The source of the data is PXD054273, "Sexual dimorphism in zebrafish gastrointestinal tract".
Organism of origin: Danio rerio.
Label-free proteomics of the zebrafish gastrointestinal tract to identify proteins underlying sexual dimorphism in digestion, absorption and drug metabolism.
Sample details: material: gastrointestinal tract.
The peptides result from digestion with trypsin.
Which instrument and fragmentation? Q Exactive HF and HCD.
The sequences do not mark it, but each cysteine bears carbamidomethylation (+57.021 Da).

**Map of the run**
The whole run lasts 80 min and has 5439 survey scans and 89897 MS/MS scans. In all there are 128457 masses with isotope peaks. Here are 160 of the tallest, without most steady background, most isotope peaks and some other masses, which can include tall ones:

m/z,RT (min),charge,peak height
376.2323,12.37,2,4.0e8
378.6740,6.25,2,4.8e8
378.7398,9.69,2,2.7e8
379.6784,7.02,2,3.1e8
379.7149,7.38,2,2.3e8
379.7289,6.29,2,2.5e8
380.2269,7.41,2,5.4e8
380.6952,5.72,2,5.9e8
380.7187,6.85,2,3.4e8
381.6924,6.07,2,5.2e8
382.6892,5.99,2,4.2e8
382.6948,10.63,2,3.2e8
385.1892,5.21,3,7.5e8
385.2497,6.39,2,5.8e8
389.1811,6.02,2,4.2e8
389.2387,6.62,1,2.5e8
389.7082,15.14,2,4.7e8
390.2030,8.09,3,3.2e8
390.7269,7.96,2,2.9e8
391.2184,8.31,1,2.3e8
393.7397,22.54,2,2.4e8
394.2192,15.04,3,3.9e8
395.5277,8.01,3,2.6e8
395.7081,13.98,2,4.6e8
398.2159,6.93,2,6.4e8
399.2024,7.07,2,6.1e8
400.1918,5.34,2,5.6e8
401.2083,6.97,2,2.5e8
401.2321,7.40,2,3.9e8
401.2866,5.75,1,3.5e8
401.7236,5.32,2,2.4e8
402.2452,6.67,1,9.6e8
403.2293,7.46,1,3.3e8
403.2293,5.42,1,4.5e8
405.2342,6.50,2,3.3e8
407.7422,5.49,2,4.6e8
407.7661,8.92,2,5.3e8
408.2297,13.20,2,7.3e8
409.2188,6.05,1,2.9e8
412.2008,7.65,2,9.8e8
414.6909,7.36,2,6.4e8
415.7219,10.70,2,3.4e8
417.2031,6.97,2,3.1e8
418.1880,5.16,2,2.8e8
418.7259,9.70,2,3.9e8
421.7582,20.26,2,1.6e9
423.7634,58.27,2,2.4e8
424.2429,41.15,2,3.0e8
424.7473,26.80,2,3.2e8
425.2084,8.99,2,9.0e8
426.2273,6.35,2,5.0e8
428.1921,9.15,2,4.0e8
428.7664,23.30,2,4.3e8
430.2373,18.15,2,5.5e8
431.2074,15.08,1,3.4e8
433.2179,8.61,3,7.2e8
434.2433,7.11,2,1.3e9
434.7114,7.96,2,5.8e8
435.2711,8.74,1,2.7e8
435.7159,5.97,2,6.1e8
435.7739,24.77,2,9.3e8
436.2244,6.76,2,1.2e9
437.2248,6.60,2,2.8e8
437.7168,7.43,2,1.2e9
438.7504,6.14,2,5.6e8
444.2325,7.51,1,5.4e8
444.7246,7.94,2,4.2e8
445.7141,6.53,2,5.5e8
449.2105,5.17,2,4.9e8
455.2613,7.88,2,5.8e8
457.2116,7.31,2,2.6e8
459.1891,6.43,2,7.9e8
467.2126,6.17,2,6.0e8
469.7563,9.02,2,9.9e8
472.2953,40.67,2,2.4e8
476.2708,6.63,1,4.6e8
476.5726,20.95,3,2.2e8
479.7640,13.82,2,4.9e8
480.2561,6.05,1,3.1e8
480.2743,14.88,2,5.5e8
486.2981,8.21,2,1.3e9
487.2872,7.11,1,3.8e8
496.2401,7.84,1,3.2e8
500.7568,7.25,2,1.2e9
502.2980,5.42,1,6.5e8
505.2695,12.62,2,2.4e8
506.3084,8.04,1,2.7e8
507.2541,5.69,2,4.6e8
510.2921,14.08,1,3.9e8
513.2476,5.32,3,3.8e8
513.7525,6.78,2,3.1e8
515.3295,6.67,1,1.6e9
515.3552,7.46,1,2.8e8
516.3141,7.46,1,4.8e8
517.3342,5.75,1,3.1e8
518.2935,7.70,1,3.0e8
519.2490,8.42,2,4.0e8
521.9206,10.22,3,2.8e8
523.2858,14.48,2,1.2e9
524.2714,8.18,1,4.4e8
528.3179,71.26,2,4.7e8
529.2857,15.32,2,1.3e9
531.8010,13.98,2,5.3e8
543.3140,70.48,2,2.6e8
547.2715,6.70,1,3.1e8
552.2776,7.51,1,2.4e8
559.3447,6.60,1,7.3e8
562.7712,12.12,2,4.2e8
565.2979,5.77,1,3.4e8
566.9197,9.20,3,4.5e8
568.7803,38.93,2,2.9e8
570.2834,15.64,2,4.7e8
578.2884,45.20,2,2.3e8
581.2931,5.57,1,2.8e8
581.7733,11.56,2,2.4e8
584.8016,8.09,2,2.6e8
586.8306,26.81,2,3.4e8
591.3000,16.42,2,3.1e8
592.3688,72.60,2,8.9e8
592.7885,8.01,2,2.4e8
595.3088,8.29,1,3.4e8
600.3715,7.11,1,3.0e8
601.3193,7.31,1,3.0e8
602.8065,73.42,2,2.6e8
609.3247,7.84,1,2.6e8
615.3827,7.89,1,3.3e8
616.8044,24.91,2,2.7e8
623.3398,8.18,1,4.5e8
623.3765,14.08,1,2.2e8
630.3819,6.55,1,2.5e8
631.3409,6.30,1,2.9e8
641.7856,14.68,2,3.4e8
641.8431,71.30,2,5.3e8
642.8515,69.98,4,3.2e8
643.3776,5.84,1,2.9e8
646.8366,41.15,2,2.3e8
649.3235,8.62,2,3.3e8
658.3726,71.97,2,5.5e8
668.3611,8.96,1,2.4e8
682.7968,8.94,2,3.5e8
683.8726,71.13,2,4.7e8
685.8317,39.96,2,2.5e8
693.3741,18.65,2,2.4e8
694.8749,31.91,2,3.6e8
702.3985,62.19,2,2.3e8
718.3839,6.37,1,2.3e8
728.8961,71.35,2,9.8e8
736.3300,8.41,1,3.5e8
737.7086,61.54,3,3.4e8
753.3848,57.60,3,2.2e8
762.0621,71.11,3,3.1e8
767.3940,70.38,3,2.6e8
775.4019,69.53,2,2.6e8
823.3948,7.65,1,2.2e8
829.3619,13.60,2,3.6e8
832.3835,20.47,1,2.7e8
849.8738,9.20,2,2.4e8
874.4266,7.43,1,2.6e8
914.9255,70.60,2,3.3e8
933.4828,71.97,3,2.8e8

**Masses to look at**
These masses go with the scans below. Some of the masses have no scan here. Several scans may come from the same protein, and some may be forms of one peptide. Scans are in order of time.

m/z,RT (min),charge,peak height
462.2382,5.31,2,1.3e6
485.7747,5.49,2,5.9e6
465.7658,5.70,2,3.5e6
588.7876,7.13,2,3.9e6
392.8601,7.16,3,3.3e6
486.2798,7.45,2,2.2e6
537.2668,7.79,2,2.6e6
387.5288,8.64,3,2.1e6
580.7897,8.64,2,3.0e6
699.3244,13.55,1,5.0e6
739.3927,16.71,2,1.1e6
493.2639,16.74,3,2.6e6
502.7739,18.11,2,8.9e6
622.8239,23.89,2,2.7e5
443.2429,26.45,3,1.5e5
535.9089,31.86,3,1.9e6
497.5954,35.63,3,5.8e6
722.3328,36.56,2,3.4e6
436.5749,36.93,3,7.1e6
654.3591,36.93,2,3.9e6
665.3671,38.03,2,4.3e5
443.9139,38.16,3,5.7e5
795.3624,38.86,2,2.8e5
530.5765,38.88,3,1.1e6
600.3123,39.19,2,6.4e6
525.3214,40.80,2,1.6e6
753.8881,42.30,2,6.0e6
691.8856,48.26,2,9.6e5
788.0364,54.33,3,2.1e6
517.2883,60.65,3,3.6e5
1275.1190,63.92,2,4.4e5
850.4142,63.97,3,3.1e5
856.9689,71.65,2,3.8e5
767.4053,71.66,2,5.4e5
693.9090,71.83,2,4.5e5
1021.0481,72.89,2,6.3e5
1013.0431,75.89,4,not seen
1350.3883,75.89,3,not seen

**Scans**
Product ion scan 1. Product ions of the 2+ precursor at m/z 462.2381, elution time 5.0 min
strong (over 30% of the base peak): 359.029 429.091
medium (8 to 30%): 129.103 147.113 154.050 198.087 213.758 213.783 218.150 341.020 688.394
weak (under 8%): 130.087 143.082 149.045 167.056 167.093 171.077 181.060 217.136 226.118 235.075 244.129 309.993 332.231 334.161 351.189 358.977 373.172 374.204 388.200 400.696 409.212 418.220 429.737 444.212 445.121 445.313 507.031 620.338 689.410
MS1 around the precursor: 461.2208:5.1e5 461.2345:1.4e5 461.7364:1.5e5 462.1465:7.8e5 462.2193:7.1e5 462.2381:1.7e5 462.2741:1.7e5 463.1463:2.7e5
Candidate peptides: none found

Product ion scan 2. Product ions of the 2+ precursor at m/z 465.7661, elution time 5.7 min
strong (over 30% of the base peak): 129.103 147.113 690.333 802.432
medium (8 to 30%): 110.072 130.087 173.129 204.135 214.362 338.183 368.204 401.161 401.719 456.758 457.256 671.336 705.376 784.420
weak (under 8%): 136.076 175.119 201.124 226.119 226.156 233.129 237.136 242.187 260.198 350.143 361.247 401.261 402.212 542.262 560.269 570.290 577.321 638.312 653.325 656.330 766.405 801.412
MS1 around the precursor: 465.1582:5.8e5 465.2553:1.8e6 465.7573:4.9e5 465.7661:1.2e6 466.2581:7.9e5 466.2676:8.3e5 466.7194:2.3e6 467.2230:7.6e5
Candidate peptides: {"KPQSETLK": 0.99}
Assignments: y1 = 147.113, y2 = 260.198, y3 = 361.247, y5 = 577.321, y6 = 705.376, y7 = 802.432, y7^2 = 401.719, b2 = 226.156, b5 = 570.290, b6 = 671.336, b7 = 784.420, y1-H2O = 129.103, y1-NH3 = 130.087, y2-H2O = 242.187, y4-NH3^2 = 237.136, b6-H2O = 653.325, b7-H2O = 766.405, p-H2O^2 = 456.758, p-NH3^2 = 457.256, PQ internal = 226.119, PQSETL internal = 656.330

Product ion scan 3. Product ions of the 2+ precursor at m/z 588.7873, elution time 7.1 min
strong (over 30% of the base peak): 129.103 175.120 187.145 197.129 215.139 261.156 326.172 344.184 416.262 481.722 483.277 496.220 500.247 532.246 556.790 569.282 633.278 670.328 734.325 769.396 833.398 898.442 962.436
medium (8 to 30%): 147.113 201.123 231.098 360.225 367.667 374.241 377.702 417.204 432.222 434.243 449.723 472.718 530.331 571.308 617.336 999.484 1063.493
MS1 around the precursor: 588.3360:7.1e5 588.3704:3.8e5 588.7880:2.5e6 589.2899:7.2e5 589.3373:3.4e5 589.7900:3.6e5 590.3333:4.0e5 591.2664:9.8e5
Candidate peptides: {"ITEVTHSSM(+15.99)R": 0.99}
Assignments: y1 = 175.120, y4 = 496.220, y5 = 633.278, y6 = 734.325, y6^2 = 367.667, y7 = 833.398, y7^2 = 417.204, y8 = 962.436, y8^2 = 481.722, y9 = 1063.493, y9^2 = 532.246, b2 = 215.139, b3 = 344.184, y4-CH4SO = 432.222, y5-CH4SO = 569.282, y6-CH4SO = 670.328, y7-CH4SO = 769.396, y8-CH4SO = 898.442, y8-CH4SO^2 = 449.723, y8-H2O^2 = 472.718, y9-CH4SO = 999.484, y9-CH4SO^2 = 500.247, b2-H2O = 197.129, b3-H2O = 326.172, a2 = 187.145, p-CH4SO^2 = 556.790, VT internal = 201.123, TE internal = 231.098

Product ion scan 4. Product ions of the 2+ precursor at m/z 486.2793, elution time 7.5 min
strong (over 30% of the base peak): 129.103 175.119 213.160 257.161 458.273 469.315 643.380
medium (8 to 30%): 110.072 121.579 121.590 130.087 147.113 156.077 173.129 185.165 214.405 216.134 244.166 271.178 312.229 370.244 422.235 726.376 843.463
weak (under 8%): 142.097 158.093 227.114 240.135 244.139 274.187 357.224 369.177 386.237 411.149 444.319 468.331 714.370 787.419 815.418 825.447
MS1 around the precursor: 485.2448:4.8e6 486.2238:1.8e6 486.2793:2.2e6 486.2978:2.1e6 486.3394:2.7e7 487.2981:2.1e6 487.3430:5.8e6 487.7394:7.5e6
Candidate peptides: {"KPQVSDAVK": 0.90}
Assignments: y1 = 147.113, y8 = 843.463, y8^2 = 422.235, b7 = 726.376, b8 = 825.447, y1-H2O = 129.103, y1-NH3 = 130.087

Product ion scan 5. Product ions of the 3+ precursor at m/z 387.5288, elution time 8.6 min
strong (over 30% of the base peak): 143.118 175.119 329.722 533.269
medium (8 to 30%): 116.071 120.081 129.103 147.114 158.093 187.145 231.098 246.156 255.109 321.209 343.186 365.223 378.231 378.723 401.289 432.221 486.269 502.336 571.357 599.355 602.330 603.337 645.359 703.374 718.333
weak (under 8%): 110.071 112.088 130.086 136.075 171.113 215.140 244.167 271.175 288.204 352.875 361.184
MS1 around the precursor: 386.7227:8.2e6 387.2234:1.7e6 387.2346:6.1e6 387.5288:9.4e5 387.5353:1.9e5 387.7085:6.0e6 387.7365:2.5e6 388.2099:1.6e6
Compared with scan 3, this peptide measures about 16.00 Da lighter. The peaks in common include scan 3's b2 and y1. Shifted by that mass: that scan's y6 to 718.333.
Candidate peptides: {"ITEVTHSSMR": 0.90}
Assignments: y1 = 175.119, y6 = 718.333, b2 = 215.140, y1-NH3 = 158.093, a2 = 187.145, imm. H = 110.071, imm. R-NH3 = 112.088

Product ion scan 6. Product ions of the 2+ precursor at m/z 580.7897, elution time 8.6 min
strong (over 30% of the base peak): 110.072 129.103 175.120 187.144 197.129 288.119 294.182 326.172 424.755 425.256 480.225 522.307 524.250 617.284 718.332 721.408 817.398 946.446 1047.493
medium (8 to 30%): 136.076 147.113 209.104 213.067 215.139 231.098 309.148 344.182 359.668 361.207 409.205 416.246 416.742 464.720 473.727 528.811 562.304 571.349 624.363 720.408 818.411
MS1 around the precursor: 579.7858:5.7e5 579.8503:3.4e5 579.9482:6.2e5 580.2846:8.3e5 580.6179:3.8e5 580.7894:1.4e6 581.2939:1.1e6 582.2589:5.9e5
Same neutral mass as scan 5, at another charge and at about the same time. The peaks in common include that scan's b2, y1 and y6.
Candidate peptides: {"ITEVTHSSMR": 0.99}
Assignments: y1 = 175.120, y4 = 480.225, y5 = 617.284, y5^2 = 309.148, y6 = 718.332, y6^2 = 359.668, y7 = 817.398, y7^2 = 409.205, y8 = 946.446, y8^2 = 473.727, y9 = 1047.493, y9^2 = 524.250, b2 = 215.139, b3 = 344.182, y8-H2O^2 = 464.720, b2-H2O = 197.129, b3-H2O = 326.172, a2 = 187.144, TE internal = 231.098, imm. H = 110.072

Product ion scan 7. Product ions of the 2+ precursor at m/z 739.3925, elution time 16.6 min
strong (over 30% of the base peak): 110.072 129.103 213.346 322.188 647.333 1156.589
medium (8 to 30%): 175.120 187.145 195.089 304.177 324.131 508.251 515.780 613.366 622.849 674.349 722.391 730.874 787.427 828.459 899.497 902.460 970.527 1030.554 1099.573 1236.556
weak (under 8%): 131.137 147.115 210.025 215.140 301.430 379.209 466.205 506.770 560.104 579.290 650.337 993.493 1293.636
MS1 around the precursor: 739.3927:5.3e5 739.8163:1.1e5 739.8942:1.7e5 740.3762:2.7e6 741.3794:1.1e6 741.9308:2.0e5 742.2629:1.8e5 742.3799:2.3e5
Candidate peptides: {"ALHGEAASQPLIDR": 0.99}
Assignments: y1 = 175.120, y5 = 613.366, y7 = 828.459, y8 = 899.497, y9 = 970.527, y10 = 1099.573, y11 = 1156.589, y12^2 = 647.333, b3 = 322.188, b4 = 379.209, b5 = 508.251, b6 = 579.290, b3-H2O = 304.177, p-NH3^2 = 730.874, HG internal = 195.089, HGE internal = 324.131, imm. H = 110.072

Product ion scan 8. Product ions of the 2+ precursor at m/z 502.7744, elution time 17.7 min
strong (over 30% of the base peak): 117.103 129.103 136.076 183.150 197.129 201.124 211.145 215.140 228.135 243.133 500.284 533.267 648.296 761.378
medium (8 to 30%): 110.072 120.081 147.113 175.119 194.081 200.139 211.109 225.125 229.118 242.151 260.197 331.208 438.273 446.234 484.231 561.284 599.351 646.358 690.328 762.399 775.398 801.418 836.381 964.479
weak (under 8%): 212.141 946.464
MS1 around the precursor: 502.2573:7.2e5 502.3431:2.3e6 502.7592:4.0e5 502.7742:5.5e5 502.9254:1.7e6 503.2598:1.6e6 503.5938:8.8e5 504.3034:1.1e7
Candidate peptides: {"IEYVPAAGGK": 0.99}
Assignments: y1 = 147.113, y6 = 500.284, y7 = 599.351, y9^2 = 446.234, b2 = 243.133, b8 = 801.418, y1-H2O = 129.103, b2-H2O = 225.125, a2 = 215.140, imm. Y = 136.076

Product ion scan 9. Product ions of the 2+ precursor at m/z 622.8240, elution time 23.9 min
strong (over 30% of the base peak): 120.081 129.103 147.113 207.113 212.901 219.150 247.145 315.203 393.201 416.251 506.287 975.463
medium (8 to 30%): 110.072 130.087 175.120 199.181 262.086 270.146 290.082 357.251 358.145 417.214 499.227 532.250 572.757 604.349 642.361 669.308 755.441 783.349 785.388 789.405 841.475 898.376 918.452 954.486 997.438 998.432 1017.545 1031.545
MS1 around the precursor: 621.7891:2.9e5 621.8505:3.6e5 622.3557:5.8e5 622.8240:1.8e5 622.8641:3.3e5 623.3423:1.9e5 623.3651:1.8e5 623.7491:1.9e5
Candidate peptides: {"GVIGEESSEPLK": 0.90}
Assignments: y1 = 147.113, y3 = 357.251, y7 = 789.405, y8 = 918.452, y9 = 975.463, y1-NH3 = 130.087, a2 = 129.103

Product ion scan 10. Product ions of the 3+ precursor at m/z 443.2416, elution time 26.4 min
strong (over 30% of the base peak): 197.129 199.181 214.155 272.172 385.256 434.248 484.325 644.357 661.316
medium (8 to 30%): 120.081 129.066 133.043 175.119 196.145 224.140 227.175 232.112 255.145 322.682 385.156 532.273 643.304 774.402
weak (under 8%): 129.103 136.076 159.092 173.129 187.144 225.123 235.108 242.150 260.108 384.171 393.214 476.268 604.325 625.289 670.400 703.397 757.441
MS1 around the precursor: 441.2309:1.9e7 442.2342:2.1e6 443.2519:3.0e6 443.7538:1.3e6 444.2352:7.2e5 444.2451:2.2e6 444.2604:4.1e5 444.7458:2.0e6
Candidate peptides: {"LTWDAAPGNVRK": 0.60}
Assignments: y6 = 670.400, y1-H2O = 129.103, y3-NH3 = 385.256, b2-H2O = 197.129, a2 = 187.144, imm. W = 159.092

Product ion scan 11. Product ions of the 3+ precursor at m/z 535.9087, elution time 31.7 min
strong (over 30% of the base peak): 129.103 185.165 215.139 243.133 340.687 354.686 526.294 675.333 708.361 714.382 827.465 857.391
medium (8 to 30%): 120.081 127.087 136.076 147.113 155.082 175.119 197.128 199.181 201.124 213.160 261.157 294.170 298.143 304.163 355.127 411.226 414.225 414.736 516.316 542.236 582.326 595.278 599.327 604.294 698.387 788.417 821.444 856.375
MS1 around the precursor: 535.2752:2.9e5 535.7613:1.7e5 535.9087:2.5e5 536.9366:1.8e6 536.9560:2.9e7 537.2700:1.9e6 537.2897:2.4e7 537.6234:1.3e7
Candidate peptides: {"ATWEHGAPDVGM(+15.99)YR": 0.60}
Assignments: y1 = 175.119, y4 = 542.236, b2-H2O = 155.082, imm. Y = 136.076

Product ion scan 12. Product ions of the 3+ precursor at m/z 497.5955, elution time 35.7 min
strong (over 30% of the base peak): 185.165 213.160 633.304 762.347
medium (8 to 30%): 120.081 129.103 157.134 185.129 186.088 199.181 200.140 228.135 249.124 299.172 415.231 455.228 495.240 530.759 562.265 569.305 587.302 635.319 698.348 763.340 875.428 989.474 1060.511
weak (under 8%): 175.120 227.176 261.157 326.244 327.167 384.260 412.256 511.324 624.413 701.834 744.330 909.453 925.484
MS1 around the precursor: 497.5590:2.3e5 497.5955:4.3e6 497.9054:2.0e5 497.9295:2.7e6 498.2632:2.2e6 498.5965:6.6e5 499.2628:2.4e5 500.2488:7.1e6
Candidate peptides: {"PGLPGFQGAPGNPGPK": 0.45, "ILAAVPYEWNGTR picked at isotope +1": 0.10}
Assignments under the best match: b6 = 569.305, y1-H2O = 129.103, imm. F = 120.081

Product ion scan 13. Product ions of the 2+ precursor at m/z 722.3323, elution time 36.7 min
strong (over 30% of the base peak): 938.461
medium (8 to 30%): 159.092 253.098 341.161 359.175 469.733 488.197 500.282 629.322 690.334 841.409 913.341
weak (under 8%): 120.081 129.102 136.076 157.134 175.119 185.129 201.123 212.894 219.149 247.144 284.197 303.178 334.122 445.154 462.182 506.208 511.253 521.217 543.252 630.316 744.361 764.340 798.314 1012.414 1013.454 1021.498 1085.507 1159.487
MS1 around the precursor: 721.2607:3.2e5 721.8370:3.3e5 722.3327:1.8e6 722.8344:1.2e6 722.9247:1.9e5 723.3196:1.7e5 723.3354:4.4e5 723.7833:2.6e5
Candidate peptides: {"ATWM(+15.99)PPDEPVER": 0.99}
Assignments: y1 = 175.119, y4 = 500.282, y5 = 629.322, y6 = 744.361, y7 = 841.409, y8 = 938.461, y8^2 = 469.733, y9 = 1085.507, y9^2 = 543.252, b3 = 359.175, b4 = 506.208, y9-CH4SO = 1021.498, y9-CH4SO^2 = 511.253, b3-H2O = 341.161, b4-H2O = 488.197, p-CH4SO^2 = 690.334, WM(+15.99) internal = 334.122, imm. W = 159.092

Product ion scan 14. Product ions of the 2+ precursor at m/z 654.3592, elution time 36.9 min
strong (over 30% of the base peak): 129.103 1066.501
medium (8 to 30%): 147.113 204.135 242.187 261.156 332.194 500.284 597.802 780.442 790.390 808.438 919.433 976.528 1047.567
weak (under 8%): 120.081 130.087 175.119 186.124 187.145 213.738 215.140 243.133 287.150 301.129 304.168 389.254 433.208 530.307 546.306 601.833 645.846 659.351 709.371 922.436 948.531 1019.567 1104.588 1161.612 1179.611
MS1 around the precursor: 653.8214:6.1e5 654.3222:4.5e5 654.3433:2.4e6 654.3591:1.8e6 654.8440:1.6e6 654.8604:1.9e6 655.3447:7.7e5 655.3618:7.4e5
Against scan 8, the neutral mass is about 303.17 Da heavier. Shared peaks include scan 8's y1 and y6. Shifted by that mass: scan 8's b2 to 546.306 (b4 here), b8 to 1104.588 (b10 here).
Candidate peptides: {"FRIEYVPAAGGK": 0.99}
Assignments: y1 = 147.113, y2 = 204.135, y3 = 261.156, y4 = 332.194, y6 = 500.284, b4 = 546.306, b5 = 709.371, b6 = 808.438, b8 = 976.528, b9 = 1047.567, b10 = 1104.588, b11 = 1161.612, y1-H2O = 129.103, y1-NH3 = 130.087, y2-H2O = 186.124, b2-NH3 = 287.150, a6 = 780.442, a8 = 948.531, a9 = 1019.567, p-NH3^2 = 645.846, imm. F = 120.081

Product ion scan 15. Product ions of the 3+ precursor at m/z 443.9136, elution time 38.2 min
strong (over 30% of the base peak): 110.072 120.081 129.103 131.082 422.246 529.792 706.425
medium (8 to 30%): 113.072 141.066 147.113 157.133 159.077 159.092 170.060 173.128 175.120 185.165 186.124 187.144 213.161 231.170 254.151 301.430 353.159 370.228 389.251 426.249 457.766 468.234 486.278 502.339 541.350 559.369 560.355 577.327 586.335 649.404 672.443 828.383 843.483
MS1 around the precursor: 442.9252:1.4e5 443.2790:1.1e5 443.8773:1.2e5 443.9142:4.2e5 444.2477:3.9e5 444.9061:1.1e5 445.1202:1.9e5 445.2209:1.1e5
Candidate peptides: {"GTLSGAHGFLITR": 0.99}
Assignments: y1 = 175.120, y3 = 389.251, y4 = 502.339, y5 = 649.404, y6 = 706.425, y7 = 843.483, y7^2 = 422.246, y8^2 = 457.766, y9^2 = 486.278, y10^2 = 529.792, y11^2 = 586.335, b2 = 159.077, y3-H2O^2 = 186.124, y11-H2O^2 = 577.327, b2-H2O = 141.066, b3-H2O = 254.151, a2 = 131.082, SGAH internal = 353.159, imm. H = 110.072, imm. F = 120.081

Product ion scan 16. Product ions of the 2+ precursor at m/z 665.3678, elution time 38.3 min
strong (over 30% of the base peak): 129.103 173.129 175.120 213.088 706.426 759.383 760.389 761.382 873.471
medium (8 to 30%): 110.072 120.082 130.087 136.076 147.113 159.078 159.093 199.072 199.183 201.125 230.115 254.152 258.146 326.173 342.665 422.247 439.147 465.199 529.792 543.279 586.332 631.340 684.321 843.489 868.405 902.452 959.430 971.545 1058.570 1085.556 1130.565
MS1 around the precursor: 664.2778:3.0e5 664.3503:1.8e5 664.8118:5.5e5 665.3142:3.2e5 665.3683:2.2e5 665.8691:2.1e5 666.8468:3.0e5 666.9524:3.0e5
The same neutral mass as scan 15, at another charge and at about the same time. Recurring here: scan 15's b2, y1, y6, y7, y7^2, y10^2 and y11^2.
Candidate peptides: {"GTLSGAHGFLITR": 0.99}
Assignments: y1 = 175.120, y6 = 706.426, y7 = 843.489, y7^2 = 422.247, y9 = 971.545, y10 = 1058.570, y10^2 = 529.792, y11^2 = 586.332, b2 = 159.078, b3-H2O = 254.152, LSG internal = 258.146, imm. H = 110.072, imm. F = 120.082

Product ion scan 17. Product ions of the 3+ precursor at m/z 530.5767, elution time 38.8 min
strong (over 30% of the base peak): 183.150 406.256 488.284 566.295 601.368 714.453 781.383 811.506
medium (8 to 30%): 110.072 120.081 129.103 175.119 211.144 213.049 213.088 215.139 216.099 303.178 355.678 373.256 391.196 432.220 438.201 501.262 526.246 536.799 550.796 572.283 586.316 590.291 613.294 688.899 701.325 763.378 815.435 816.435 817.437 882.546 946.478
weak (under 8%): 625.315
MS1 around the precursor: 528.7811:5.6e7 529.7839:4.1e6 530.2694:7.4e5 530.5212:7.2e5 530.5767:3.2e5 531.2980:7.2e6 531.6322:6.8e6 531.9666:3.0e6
Candidate peptides: {"ATWEHGAPDVGMYR": 0.60}
Assignments: y1 = 175.119, y4 = 526.246, y5 = 625.315, imm. H = 110.072

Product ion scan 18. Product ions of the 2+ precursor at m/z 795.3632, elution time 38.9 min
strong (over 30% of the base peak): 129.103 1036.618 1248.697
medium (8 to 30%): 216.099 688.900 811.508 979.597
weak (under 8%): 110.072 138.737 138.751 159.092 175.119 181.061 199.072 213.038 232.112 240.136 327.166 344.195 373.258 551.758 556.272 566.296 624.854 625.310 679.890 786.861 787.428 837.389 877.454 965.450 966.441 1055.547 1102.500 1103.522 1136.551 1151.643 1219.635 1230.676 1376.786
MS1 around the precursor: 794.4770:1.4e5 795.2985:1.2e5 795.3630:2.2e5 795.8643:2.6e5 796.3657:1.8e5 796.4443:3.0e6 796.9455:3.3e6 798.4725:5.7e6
Candidate peptides: {"ATWEHGAPDVGMYR": 0.90}
Assignments: y1 = 175.119, y5 = 625.310, y7 = 837.389, y9 = 965.450, y10 = 1102.500, y10^2 = 551.758, imm. H = 110.072, imm. W = 159.092

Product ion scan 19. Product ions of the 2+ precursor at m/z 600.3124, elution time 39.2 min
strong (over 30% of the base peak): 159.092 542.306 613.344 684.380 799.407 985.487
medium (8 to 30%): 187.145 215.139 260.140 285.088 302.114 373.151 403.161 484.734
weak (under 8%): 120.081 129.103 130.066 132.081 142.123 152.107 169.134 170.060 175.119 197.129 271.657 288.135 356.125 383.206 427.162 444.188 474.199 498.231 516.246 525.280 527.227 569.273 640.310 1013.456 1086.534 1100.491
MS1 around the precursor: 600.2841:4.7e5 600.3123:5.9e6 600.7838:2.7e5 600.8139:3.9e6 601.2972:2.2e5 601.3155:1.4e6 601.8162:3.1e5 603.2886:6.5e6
Candidate peptides: {"LTWDAAPGNVR": 0.99}
Assignments: y1 = 175.119, y5 = 542.306, y5^2 = 271.657, y6 = 613.344, y7 = 684.380, y8 = 799.407, y9 = 985.487, y10 = 1086.534, b2 = 215.139, b4 = 516.246, y5-NH3 = 525.280, y9-NH3^2 = 484.734, b2-H2O = 197.129, b3-H2O = 383.206, b4-H2O = 498.231, b5-H2O = 569.273, b6-H2O = 640.310, a2 = 187.145, TW-CO internal = 260.140, TW internal = 288.135, WD internal = 302.114, WDA internal = 373.151, TWD internal = 403.161, WDAA internal = 444.188, TWDA internal = 474.199, imm. W = 159.092

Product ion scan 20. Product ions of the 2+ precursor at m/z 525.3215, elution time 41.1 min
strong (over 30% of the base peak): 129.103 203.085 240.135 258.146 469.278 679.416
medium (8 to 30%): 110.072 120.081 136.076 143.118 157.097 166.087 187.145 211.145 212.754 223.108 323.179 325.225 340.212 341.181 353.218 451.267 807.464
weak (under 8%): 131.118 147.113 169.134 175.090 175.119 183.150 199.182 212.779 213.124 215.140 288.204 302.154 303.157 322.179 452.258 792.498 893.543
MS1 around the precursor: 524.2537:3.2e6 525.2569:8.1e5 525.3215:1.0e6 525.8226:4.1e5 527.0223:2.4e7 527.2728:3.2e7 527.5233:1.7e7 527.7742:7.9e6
Candidate peptides: {"GVTLPLPPAGK": 0.99}
Assignments: y1 = 147.113, y5 = 469.278, y7 = 679.416, y7^2 = 340.212, y8 = 792.498, y9 = 893.543, b2 = 157.097, b3 = 258.146, b3-H2O = 240.135, b4-H2O = 353.218, a2 = 129.103, LP-CO internal = 183.150, TL-CO internal = 187.145, LP internal = 211.145, TL internal = 215.140

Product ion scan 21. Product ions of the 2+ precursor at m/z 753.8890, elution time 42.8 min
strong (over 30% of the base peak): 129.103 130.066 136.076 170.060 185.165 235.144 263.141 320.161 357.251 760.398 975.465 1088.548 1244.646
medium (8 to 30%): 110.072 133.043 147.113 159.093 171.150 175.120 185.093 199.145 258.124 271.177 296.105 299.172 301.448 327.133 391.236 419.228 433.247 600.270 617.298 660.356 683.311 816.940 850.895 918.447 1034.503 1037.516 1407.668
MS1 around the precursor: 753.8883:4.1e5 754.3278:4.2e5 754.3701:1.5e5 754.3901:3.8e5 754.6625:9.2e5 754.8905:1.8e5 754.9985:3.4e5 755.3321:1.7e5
Relative to scan 9, the neutral mass is about 262.13 Da heavier. The peaks in common include scan 9's y1, y3, y8 and y9.
Candidate peptides: {"VYGVIGEESSEPLK": 0.99}
Assignments: y1 = 147.113, y3 = 357.251, y6 = 660.356, y8 = 918.447, y9 = 975.465, y10 = 1088.548, y12 = 1244.646, b2 = 263.141, b3 = 320.161, b4 = 419.228, y1-H2O = 129.103, a2 = 235.144, a4 = 391.236, YGVI internal = 433.247, imm. Y = 136.076

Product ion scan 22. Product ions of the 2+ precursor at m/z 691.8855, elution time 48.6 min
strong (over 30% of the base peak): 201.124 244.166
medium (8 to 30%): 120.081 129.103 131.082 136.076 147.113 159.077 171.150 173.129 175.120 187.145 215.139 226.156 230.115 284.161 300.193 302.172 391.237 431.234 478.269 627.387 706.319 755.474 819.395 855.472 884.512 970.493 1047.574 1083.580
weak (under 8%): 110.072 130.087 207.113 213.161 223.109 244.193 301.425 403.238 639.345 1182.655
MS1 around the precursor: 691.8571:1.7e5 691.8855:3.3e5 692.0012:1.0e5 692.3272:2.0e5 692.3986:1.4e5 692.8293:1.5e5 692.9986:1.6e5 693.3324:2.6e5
Candidate peptides: {"SLVLDNNPAAGLAK": 0.90}
Assignments: y1 = 147.113, y7 = 627.387, y9 = 855.472, y10 = 970.493, y11 = 1083.580, y12 = 1182.655, b2 = 201.124, b3 = 300.193, y1-H2O = 129.103, y1-NH3 = 130.087, a2 = 173.129

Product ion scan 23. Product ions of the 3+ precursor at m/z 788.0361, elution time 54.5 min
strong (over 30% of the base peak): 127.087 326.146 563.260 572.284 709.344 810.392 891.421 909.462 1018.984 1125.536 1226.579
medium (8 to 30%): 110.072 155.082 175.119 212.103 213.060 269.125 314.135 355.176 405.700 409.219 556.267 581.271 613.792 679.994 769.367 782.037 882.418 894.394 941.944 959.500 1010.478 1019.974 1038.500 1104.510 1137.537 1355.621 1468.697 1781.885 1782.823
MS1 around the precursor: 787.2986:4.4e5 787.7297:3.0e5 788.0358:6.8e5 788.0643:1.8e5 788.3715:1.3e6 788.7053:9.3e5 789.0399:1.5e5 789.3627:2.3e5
Candidate peptides: {"GPGGGPGTPTDLETSEVTHYSFR": 0.99}
Assignments: y1 = 175.119, y3 = 409.219, y4 = 572.284, y5 = 709.344, y5^2 = 355.176, y6 = 810.392, y6^2 = 405.700, y7 = 909.462, y8 = 1038.500, y9 = 1125.536, y10 = 1226.579, y10^2 = 613.792, y11 = 1355.621, y12 = 1468.697, y15^2 = 891.421, y16^2 = 941.944, y18^2 = 1018.984, y21^2 = 1104.510, b2 = 155.082, b3 = 212.103, b4 = 269.125, b5 = 326.146, b8 = 581.271, b11 = 894.394, y15-H2O^2 = 882.418, y18-NH3^2 = 1010.478, a2 = 127.087, p-H2O^3 = 782.037, PTD internal = 314.135, imm. H = 110.072

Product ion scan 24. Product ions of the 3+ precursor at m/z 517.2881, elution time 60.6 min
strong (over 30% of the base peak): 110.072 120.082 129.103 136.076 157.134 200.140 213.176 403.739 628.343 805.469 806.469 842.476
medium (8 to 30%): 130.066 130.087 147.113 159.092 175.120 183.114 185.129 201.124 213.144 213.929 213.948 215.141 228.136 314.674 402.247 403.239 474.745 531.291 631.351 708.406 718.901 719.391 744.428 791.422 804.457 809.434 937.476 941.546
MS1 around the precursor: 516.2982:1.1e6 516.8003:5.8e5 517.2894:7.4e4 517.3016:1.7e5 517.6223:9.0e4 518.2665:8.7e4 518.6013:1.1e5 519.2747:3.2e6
Candidate peptides: {"IAWTHVTIPENLR": 0.99}
Assignments: y1 = 175.120, y3 = 402.247, y4 = 531.291, y5 = 628.343, y5^2 = 314.674, y7 = 842.476, y8 = 941.546, b2 = 185.129, b7 = 809.434, b7-H2O = 791.422, a2 = 157.134, imm. H = 110.072, imm. W = 159.092

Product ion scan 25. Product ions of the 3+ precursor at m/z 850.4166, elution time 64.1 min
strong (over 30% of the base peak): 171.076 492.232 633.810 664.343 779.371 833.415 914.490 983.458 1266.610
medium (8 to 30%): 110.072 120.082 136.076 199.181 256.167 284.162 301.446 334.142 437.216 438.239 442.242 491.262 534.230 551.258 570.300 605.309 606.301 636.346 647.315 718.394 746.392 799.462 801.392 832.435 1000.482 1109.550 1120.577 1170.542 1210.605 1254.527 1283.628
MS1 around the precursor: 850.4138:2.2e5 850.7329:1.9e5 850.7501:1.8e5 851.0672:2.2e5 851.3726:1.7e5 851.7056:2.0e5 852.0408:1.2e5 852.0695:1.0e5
Candidate peptides: {"GPP(+15.99)GLP(+15.99)GFSGTP(+15.99)GIP(+15.99)GLP(+15.99)GQDGAP(+15.99)GPR": 0.25, "GP(+15.99)PGLP(+15.99)GFSGTP(+15.99)GIP(+15.99)GLP(+15.99)GQDGAP(+15.99)GPR": 0.10}
Assignments under the best match: y4 = 442.242, y6 = 570.300, y10 = 983.458, y10^2 = 492.232, y13 = 1266.610, y13^2 = 633.810, b5 = 438.239, b11 = 1000.482, b13 = 1170.542, b14 = 1283.628, P(+15.99)GL internal = 284.162, imm. F = 120.082

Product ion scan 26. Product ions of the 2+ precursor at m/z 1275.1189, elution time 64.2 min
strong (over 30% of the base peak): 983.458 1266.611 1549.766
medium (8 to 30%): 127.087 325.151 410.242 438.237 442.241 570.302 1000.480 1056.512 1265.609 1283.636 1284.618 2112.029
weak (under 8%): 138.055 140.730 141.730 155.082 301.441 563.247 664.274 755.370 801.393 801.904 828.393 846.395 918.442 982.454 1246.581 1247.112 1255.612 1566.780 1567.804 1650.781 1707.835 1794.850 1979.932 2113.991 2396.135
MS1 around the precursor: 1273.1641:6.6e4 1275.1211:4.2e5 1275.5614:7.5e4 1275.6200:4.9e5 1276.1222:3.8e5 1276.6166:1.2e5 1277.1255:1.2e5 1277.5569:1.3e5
Candidate peptides: {"GPP(+15.99)GLP(+15.99)GFSGTP(+15.99)GIP(+15.99)GLP(+15.99)GQDGAP(+15.99)GPR": 0.35}
Assignments: y4 = 442.241, y6 = 570.302, y10 = 983.458, y13 = 1266.611, y16 = 1549.766, y18 = 1707.835, y19 = 1794.850, y22 = 2112.029, y22^2 = 1056.512, b2 = 155.082, b4 = 325.151, b5 = 438.237, b8 = 755.370, b11 = 1000.480, b14 = 1283.636, b17 = 1566.780, b21 = 1979.932, b11-H2O = 982.454, b14-H2O = 1265.609, a2 = 127.087, a5 = 410.242, P(+15.99)GFSGT internal = 563.247

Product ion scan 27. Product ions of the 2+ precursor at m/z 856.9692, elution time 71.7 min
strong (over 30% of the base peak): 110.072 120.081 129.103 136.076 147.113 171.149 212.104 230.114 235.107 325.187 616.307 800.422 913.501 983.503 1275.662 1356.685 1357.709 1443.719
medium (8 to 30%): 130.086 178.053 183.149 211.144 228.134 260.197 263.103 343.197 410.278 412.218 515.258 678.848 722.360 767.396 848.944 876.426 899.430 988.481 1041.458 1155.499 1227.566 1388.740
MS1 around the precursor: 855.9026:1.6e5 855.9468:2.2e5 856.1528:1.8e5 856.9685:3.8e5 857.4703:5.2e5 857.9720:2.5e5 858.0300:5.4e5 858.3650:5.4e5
Candidate peptides: {"LPNIGCLQDSELLLK": 0.99}
Assignments: y1 = 147.113, y2 = 260.197, y11 = 1275.662, y12 = 1388.740, y14^2 = 800.422, b2 = 211.144, b3 = 325.187, b11 = 1227.566, y1-H2O = 129.103, y1-NH3 = 130.086, a2 = 183.149

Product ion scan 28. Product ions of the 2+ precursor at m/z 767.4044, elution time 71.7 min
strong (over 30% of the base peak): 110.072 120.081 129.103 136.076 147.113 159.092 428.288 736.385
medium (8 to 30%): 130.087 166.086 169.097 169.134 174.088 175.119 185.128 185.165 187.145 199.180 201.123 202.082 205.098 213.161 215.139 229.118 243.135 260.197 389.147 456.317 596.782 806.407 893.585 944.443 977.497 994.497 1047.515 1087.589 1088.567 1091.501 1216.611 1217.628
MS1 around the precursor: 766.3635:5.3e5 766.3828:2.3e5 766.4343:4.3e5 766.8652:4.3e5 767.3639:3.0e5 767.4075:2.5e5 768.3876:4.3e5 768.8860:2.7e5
Candidate peptides: {"FGLEGCESLIPALK": 0.90}
Assignments: y1 = 147.113, y2 = 260.197, y4 = 428.288, y10 = 1087.589, b2 = 205.098, y1-H2O = 129.103, y1-NH3 = 130.087, imm. F = 120.081

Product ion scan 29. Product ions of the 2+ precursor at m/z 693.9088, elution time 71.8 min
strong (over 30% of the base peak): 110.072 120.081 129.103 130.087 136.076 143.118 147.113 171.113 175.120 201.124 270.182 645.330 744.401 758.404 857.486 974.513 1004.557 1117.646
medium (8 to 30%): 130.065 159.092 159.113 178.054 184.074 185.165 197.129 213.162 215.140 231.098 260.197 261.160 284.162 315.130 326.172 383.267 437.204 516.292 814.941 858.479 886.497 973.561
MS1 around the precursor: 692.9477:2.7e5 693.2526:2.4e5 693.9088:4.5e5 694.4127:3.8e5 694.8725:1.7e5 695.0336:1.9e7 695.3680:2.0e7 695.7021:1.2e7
Candidate peptides: {"AVVLFLVENVQR": 0.99}
Assignments: y1 = 175.120, y4 = 516.292, y5 = 645.330, y6 = 744.401, y7 = 857.486, y8 = 1004.557, y9 = 1117.646, b2 = 171.113, b3 = 270.182, b4 = 383.267, a2 = 143.118, VL-CO internal = 185.165, VL internal = 213.162, LF internal = 261.160, imm. F = 120.081

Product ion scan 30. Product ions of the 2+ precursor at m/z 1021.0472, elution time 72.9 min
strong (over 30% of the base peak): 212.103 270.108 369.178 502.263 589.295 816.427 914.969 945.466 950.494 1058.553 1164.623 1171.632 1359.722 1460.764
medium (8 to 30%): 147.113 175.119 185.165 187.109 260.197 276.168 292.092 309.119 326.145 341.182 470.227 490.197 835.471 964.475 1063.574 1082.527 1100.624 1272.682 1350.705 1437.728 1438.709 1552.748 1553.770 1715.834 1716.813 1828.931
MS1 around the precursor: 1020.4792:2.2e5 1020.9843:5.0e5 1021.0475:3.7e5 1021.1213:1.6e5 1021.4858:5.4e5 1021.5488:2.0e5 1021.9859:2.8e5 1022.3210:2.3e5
Candidate peptides: {"LVPGDVTSTLLENLSPETR": 0.99}
Assignments: y1 = 175.119, y2 = 276.168, y4 = 502.263, y5 = 589.295, y7 = 816.427, y8 = 945.466, y9 = 1058.553, y10 = 1171.632, y11 = 1272.682, y12 = 1359.722, y13 = 1460.764, y17 = 1828.931, y17^2 = 914.969, a2 = 185.165, PGD internal = 270.108, VPGD internal = 369.178, PGDVT internal = 470.227
Looks chimeric with: NPNYDSWTIDSDIM(+15.99)LIK, charge 2, m/z 1020.98; its peaks: y1 = 147.113, b2 = 212.103, y2 = 260.197, b3 = 326.145, y8 = 950.494, y9 = 1063.574, y10 = 1164.623, y11 = 1350.705, y12 = 1437.728, y14 = 1715.834

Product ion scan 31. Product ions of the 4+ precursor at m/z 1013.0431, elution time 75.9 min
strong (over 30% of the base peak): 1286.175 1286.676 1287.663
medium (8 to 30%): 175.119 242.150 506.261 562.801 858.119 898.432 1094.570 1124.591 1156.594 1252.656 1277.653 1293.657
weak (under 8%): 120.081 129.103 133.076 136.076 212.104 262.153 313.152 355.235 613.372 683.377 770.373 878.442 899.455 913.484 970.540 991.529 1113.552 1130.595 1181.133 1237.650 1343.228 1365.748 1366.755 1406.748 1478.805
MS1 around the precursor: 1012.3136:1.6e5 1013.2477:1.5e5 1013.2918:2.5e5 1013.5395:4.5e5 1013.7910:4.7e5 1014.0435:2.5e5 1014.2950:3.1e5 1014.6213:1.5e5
Relative to scan 7, the neutral mass is about 2571.37 Da heavier. Shared peaks include that scan's y1, y5, y9 and y11.
Candidate peptides: {"VGADVNDVQLLQLLPNTAYSISLFALHGEAASQPLIDR": 0.90}
Assignments: y1 = 175.119, y5 = 613.372, y9 = 970.540, y11 = 1156.594, y12 = 1293.657, y13 = 1406.748, y20^2 = 1094.570, y23^2 = 1237.650, y24^2 = 1286.175, b8 = 770.373, b9 = 898.432, b11 = 1124.591, b12 = 1252.656, b13 = 1365.748, b14 = 1478.805, y24-NH3^2 = 1277.653, a2 = 129.103, PN internal = 212.104, QL internal = 242.150, PNT internal = 313.152, QLL internal = 355.235, imm. F = 120.081, imm. Y = 136.076, y24^2 iso1 = 1286.676, b13 iso1 = 1366.755

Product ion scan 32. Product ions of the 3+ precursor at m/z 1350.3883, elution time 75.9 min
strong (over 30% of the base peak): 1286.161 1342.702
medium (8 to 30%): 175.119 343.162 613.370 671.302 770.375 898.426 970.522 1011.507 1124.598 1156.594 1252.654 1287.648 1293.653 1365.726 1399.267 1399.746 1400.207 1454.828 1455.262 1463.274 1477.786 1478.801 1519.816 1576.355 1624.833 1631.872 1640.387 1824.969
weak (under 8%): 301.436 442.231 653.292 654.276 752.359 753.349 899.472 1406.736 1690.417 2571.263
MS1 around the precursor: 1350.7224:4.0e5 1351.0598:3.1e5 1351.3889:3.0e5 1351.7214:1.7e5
Same neutral mass as scan 31, at another charge and at about the same time. Recurring here: that scan's b14, y1, y5, y9, y11, y12, y13 and y24^2.
Candidate peptides: {"VGADVNDVQLLQLLPNTAYSISLFALHGEAASQPLIDR": 0.99}
Assignments: y1 = 175.119, y5 = 613.370, y9 = 970.522, y11 = 1156.594, y12 = 1293.653, y13 = 1406.736, y14 = 1477.786, y15 = 1624.833, y17 = 1824.969, y24^2 = 1286.161, y25^2 = 1342.702, y26^2 = 1399.267, y27^2 = 1463.274, y28^2 = 1519.816, y29^2 = 1576.355, y30^2 = 1640.387, b4 = 343.162, b5 = 442.231, b7 = 671.302, b8 = 770.375, b9 = 898.426, b10 = 1011.507, b11 = 1124.598, b12 = 1252.654, b13 = 1365.726, b14 = 1478.801, y30-NH3^2 = 1631.872, b7-H2O = 653.292, b7-NH3 = 654.276, b8-H2O = 752.359, b8-NH3 = 753.349

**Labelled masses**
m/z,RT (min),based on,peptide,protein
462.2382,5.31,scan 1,unknown,-
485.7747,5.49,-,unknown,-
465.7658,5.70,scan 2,KPQSETLK,col4a5
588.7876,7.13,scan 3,ITEVTHSSM(+15.99)R,col12a1b
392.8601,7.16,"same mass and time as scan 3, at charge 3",ITEVTHSSM(+15.99)R,col12a1b
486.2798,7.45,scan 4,KPQVSDAVK,col12a1b
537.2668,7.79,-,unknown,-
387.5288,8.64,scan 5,ITEVTHSSMR,col12a1b
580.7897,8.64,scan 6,ITEVTHSSMR,col12a1b
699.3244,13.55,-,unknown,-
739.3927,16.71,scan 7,ALHGEAASQPLIDR,col12a1b
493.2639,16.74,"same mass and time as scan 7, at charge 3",ALHGEAASQPLIDR,col12a1b
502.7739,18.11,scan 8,IEYVPAAGGK,col12a1b
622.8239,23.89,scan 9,GVIGEESSEPLK,col12a1b
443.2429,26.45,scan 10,LTWDAAPGNVRK (uncertain),"col12a1b, if the peptide is right"
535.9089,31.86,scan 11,ATWEHGAPDVGM(+15.99)YR (uncertain),"col12a1b, if the peptide is right"
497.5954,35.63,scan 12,PGLPGFQGAPGNPGPK (only a guess),"col4a5, if the peptide is right"
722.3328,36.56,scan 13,ATWM(+15.99)PPDEPVER,col12a1b
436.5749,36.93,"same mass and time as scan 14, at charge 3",FRIEYVPAAGGK,col12a1b
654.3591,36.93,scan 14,FRIEYVPAAGGK,col12a1b
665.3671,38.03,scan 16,GTLSGAHGFLITR,col4a5
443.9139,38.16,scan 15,GTLSGAHGFLITR,col4a5
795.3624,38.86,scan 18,ATWEHGAPDVGMYR,col12a1b
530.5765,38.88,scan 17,ATWEHGAPDVGMYR (uncertain),"col12a1b, if the peptide is right"
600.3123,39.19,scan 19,LTWDAAPGNVR,col12a1b
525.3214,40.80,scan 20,GVTLPLPPAGK,col12a1b
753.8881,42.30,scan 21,VYGVIGEESSEPLK,col12a1b
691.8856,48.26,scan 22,SLVLDNNPAAGLAK,gss
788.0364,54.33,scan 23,GPGGGPGTPTDLETSEVTHYSFR,col12a1b
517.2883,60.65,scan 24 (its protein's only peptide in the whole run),IAWTHVTIPENLR,tollip (rests on one peptide)
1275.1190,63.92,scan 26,GPP(+15.99)GLP(+15.99)GFSGTP(+15.99)GIP(+15.99)GLP(+15.99)GQDGAP(+15.99)GPR (only a guess),"col4a5, if the peptide is right"
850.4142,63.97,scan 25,GPP(+15.99)GLP(+15.99)GFSGTP(+15.99)GIP(+15.99)GLP(+15.99)GQDGAP(+15.99)GPR (only a guess),"col4a5, if the peptide is right"
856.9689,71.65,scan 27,LPNIGCLQDSELLLK,uba6
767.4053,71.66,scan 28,FGLEGCESLIPALK,ogdha
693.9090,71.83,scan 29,AVVLFLVENVQR,gss
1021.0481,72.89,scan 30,LVPGDVTSTLLENLSPETR,col12a1b
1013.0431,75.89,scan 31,VGADVNDVQLLQLLPNTAYSISLFALHGEAASQPLIDR,col12a1b
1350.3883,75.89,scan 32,VGADVNDVQLLQLLPNTAYSISLFALHGEAASQPLIDR,col12a1b

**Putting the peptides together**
- Scans 2, 15 and 16: 2 peptides of Collagen alpha-5(IV) chain isoform X1 (col4a5, A0AC58FXL4). These scans cover residues 1448-1460 and 1654-1661 of its 1679 residues. Scans 12, 25 and 26 may belong here too.
- Scans 3, 4, 5, 6, 7, 8, 9, 13, 14, 18, 19, 20, 21, 23, 30, 31 and 32: 14 peptides of Collagen alpha-1(XII) chain (col12a1b, A0A8M6YUY1). These scans cover residues 122-130, 952-970, 1382-1428, 1456-1469, 1526-1574, 1577-1597 and 1676-1689 of its 3653 residues. Scans 10, 11 and 17 may belong here too.
- Scans 22 and 29: 2 peptides of Glutathione synthetase (gss, Q5XJT8). These scans cover residues 177-190 and 204-215 of its 475 residues.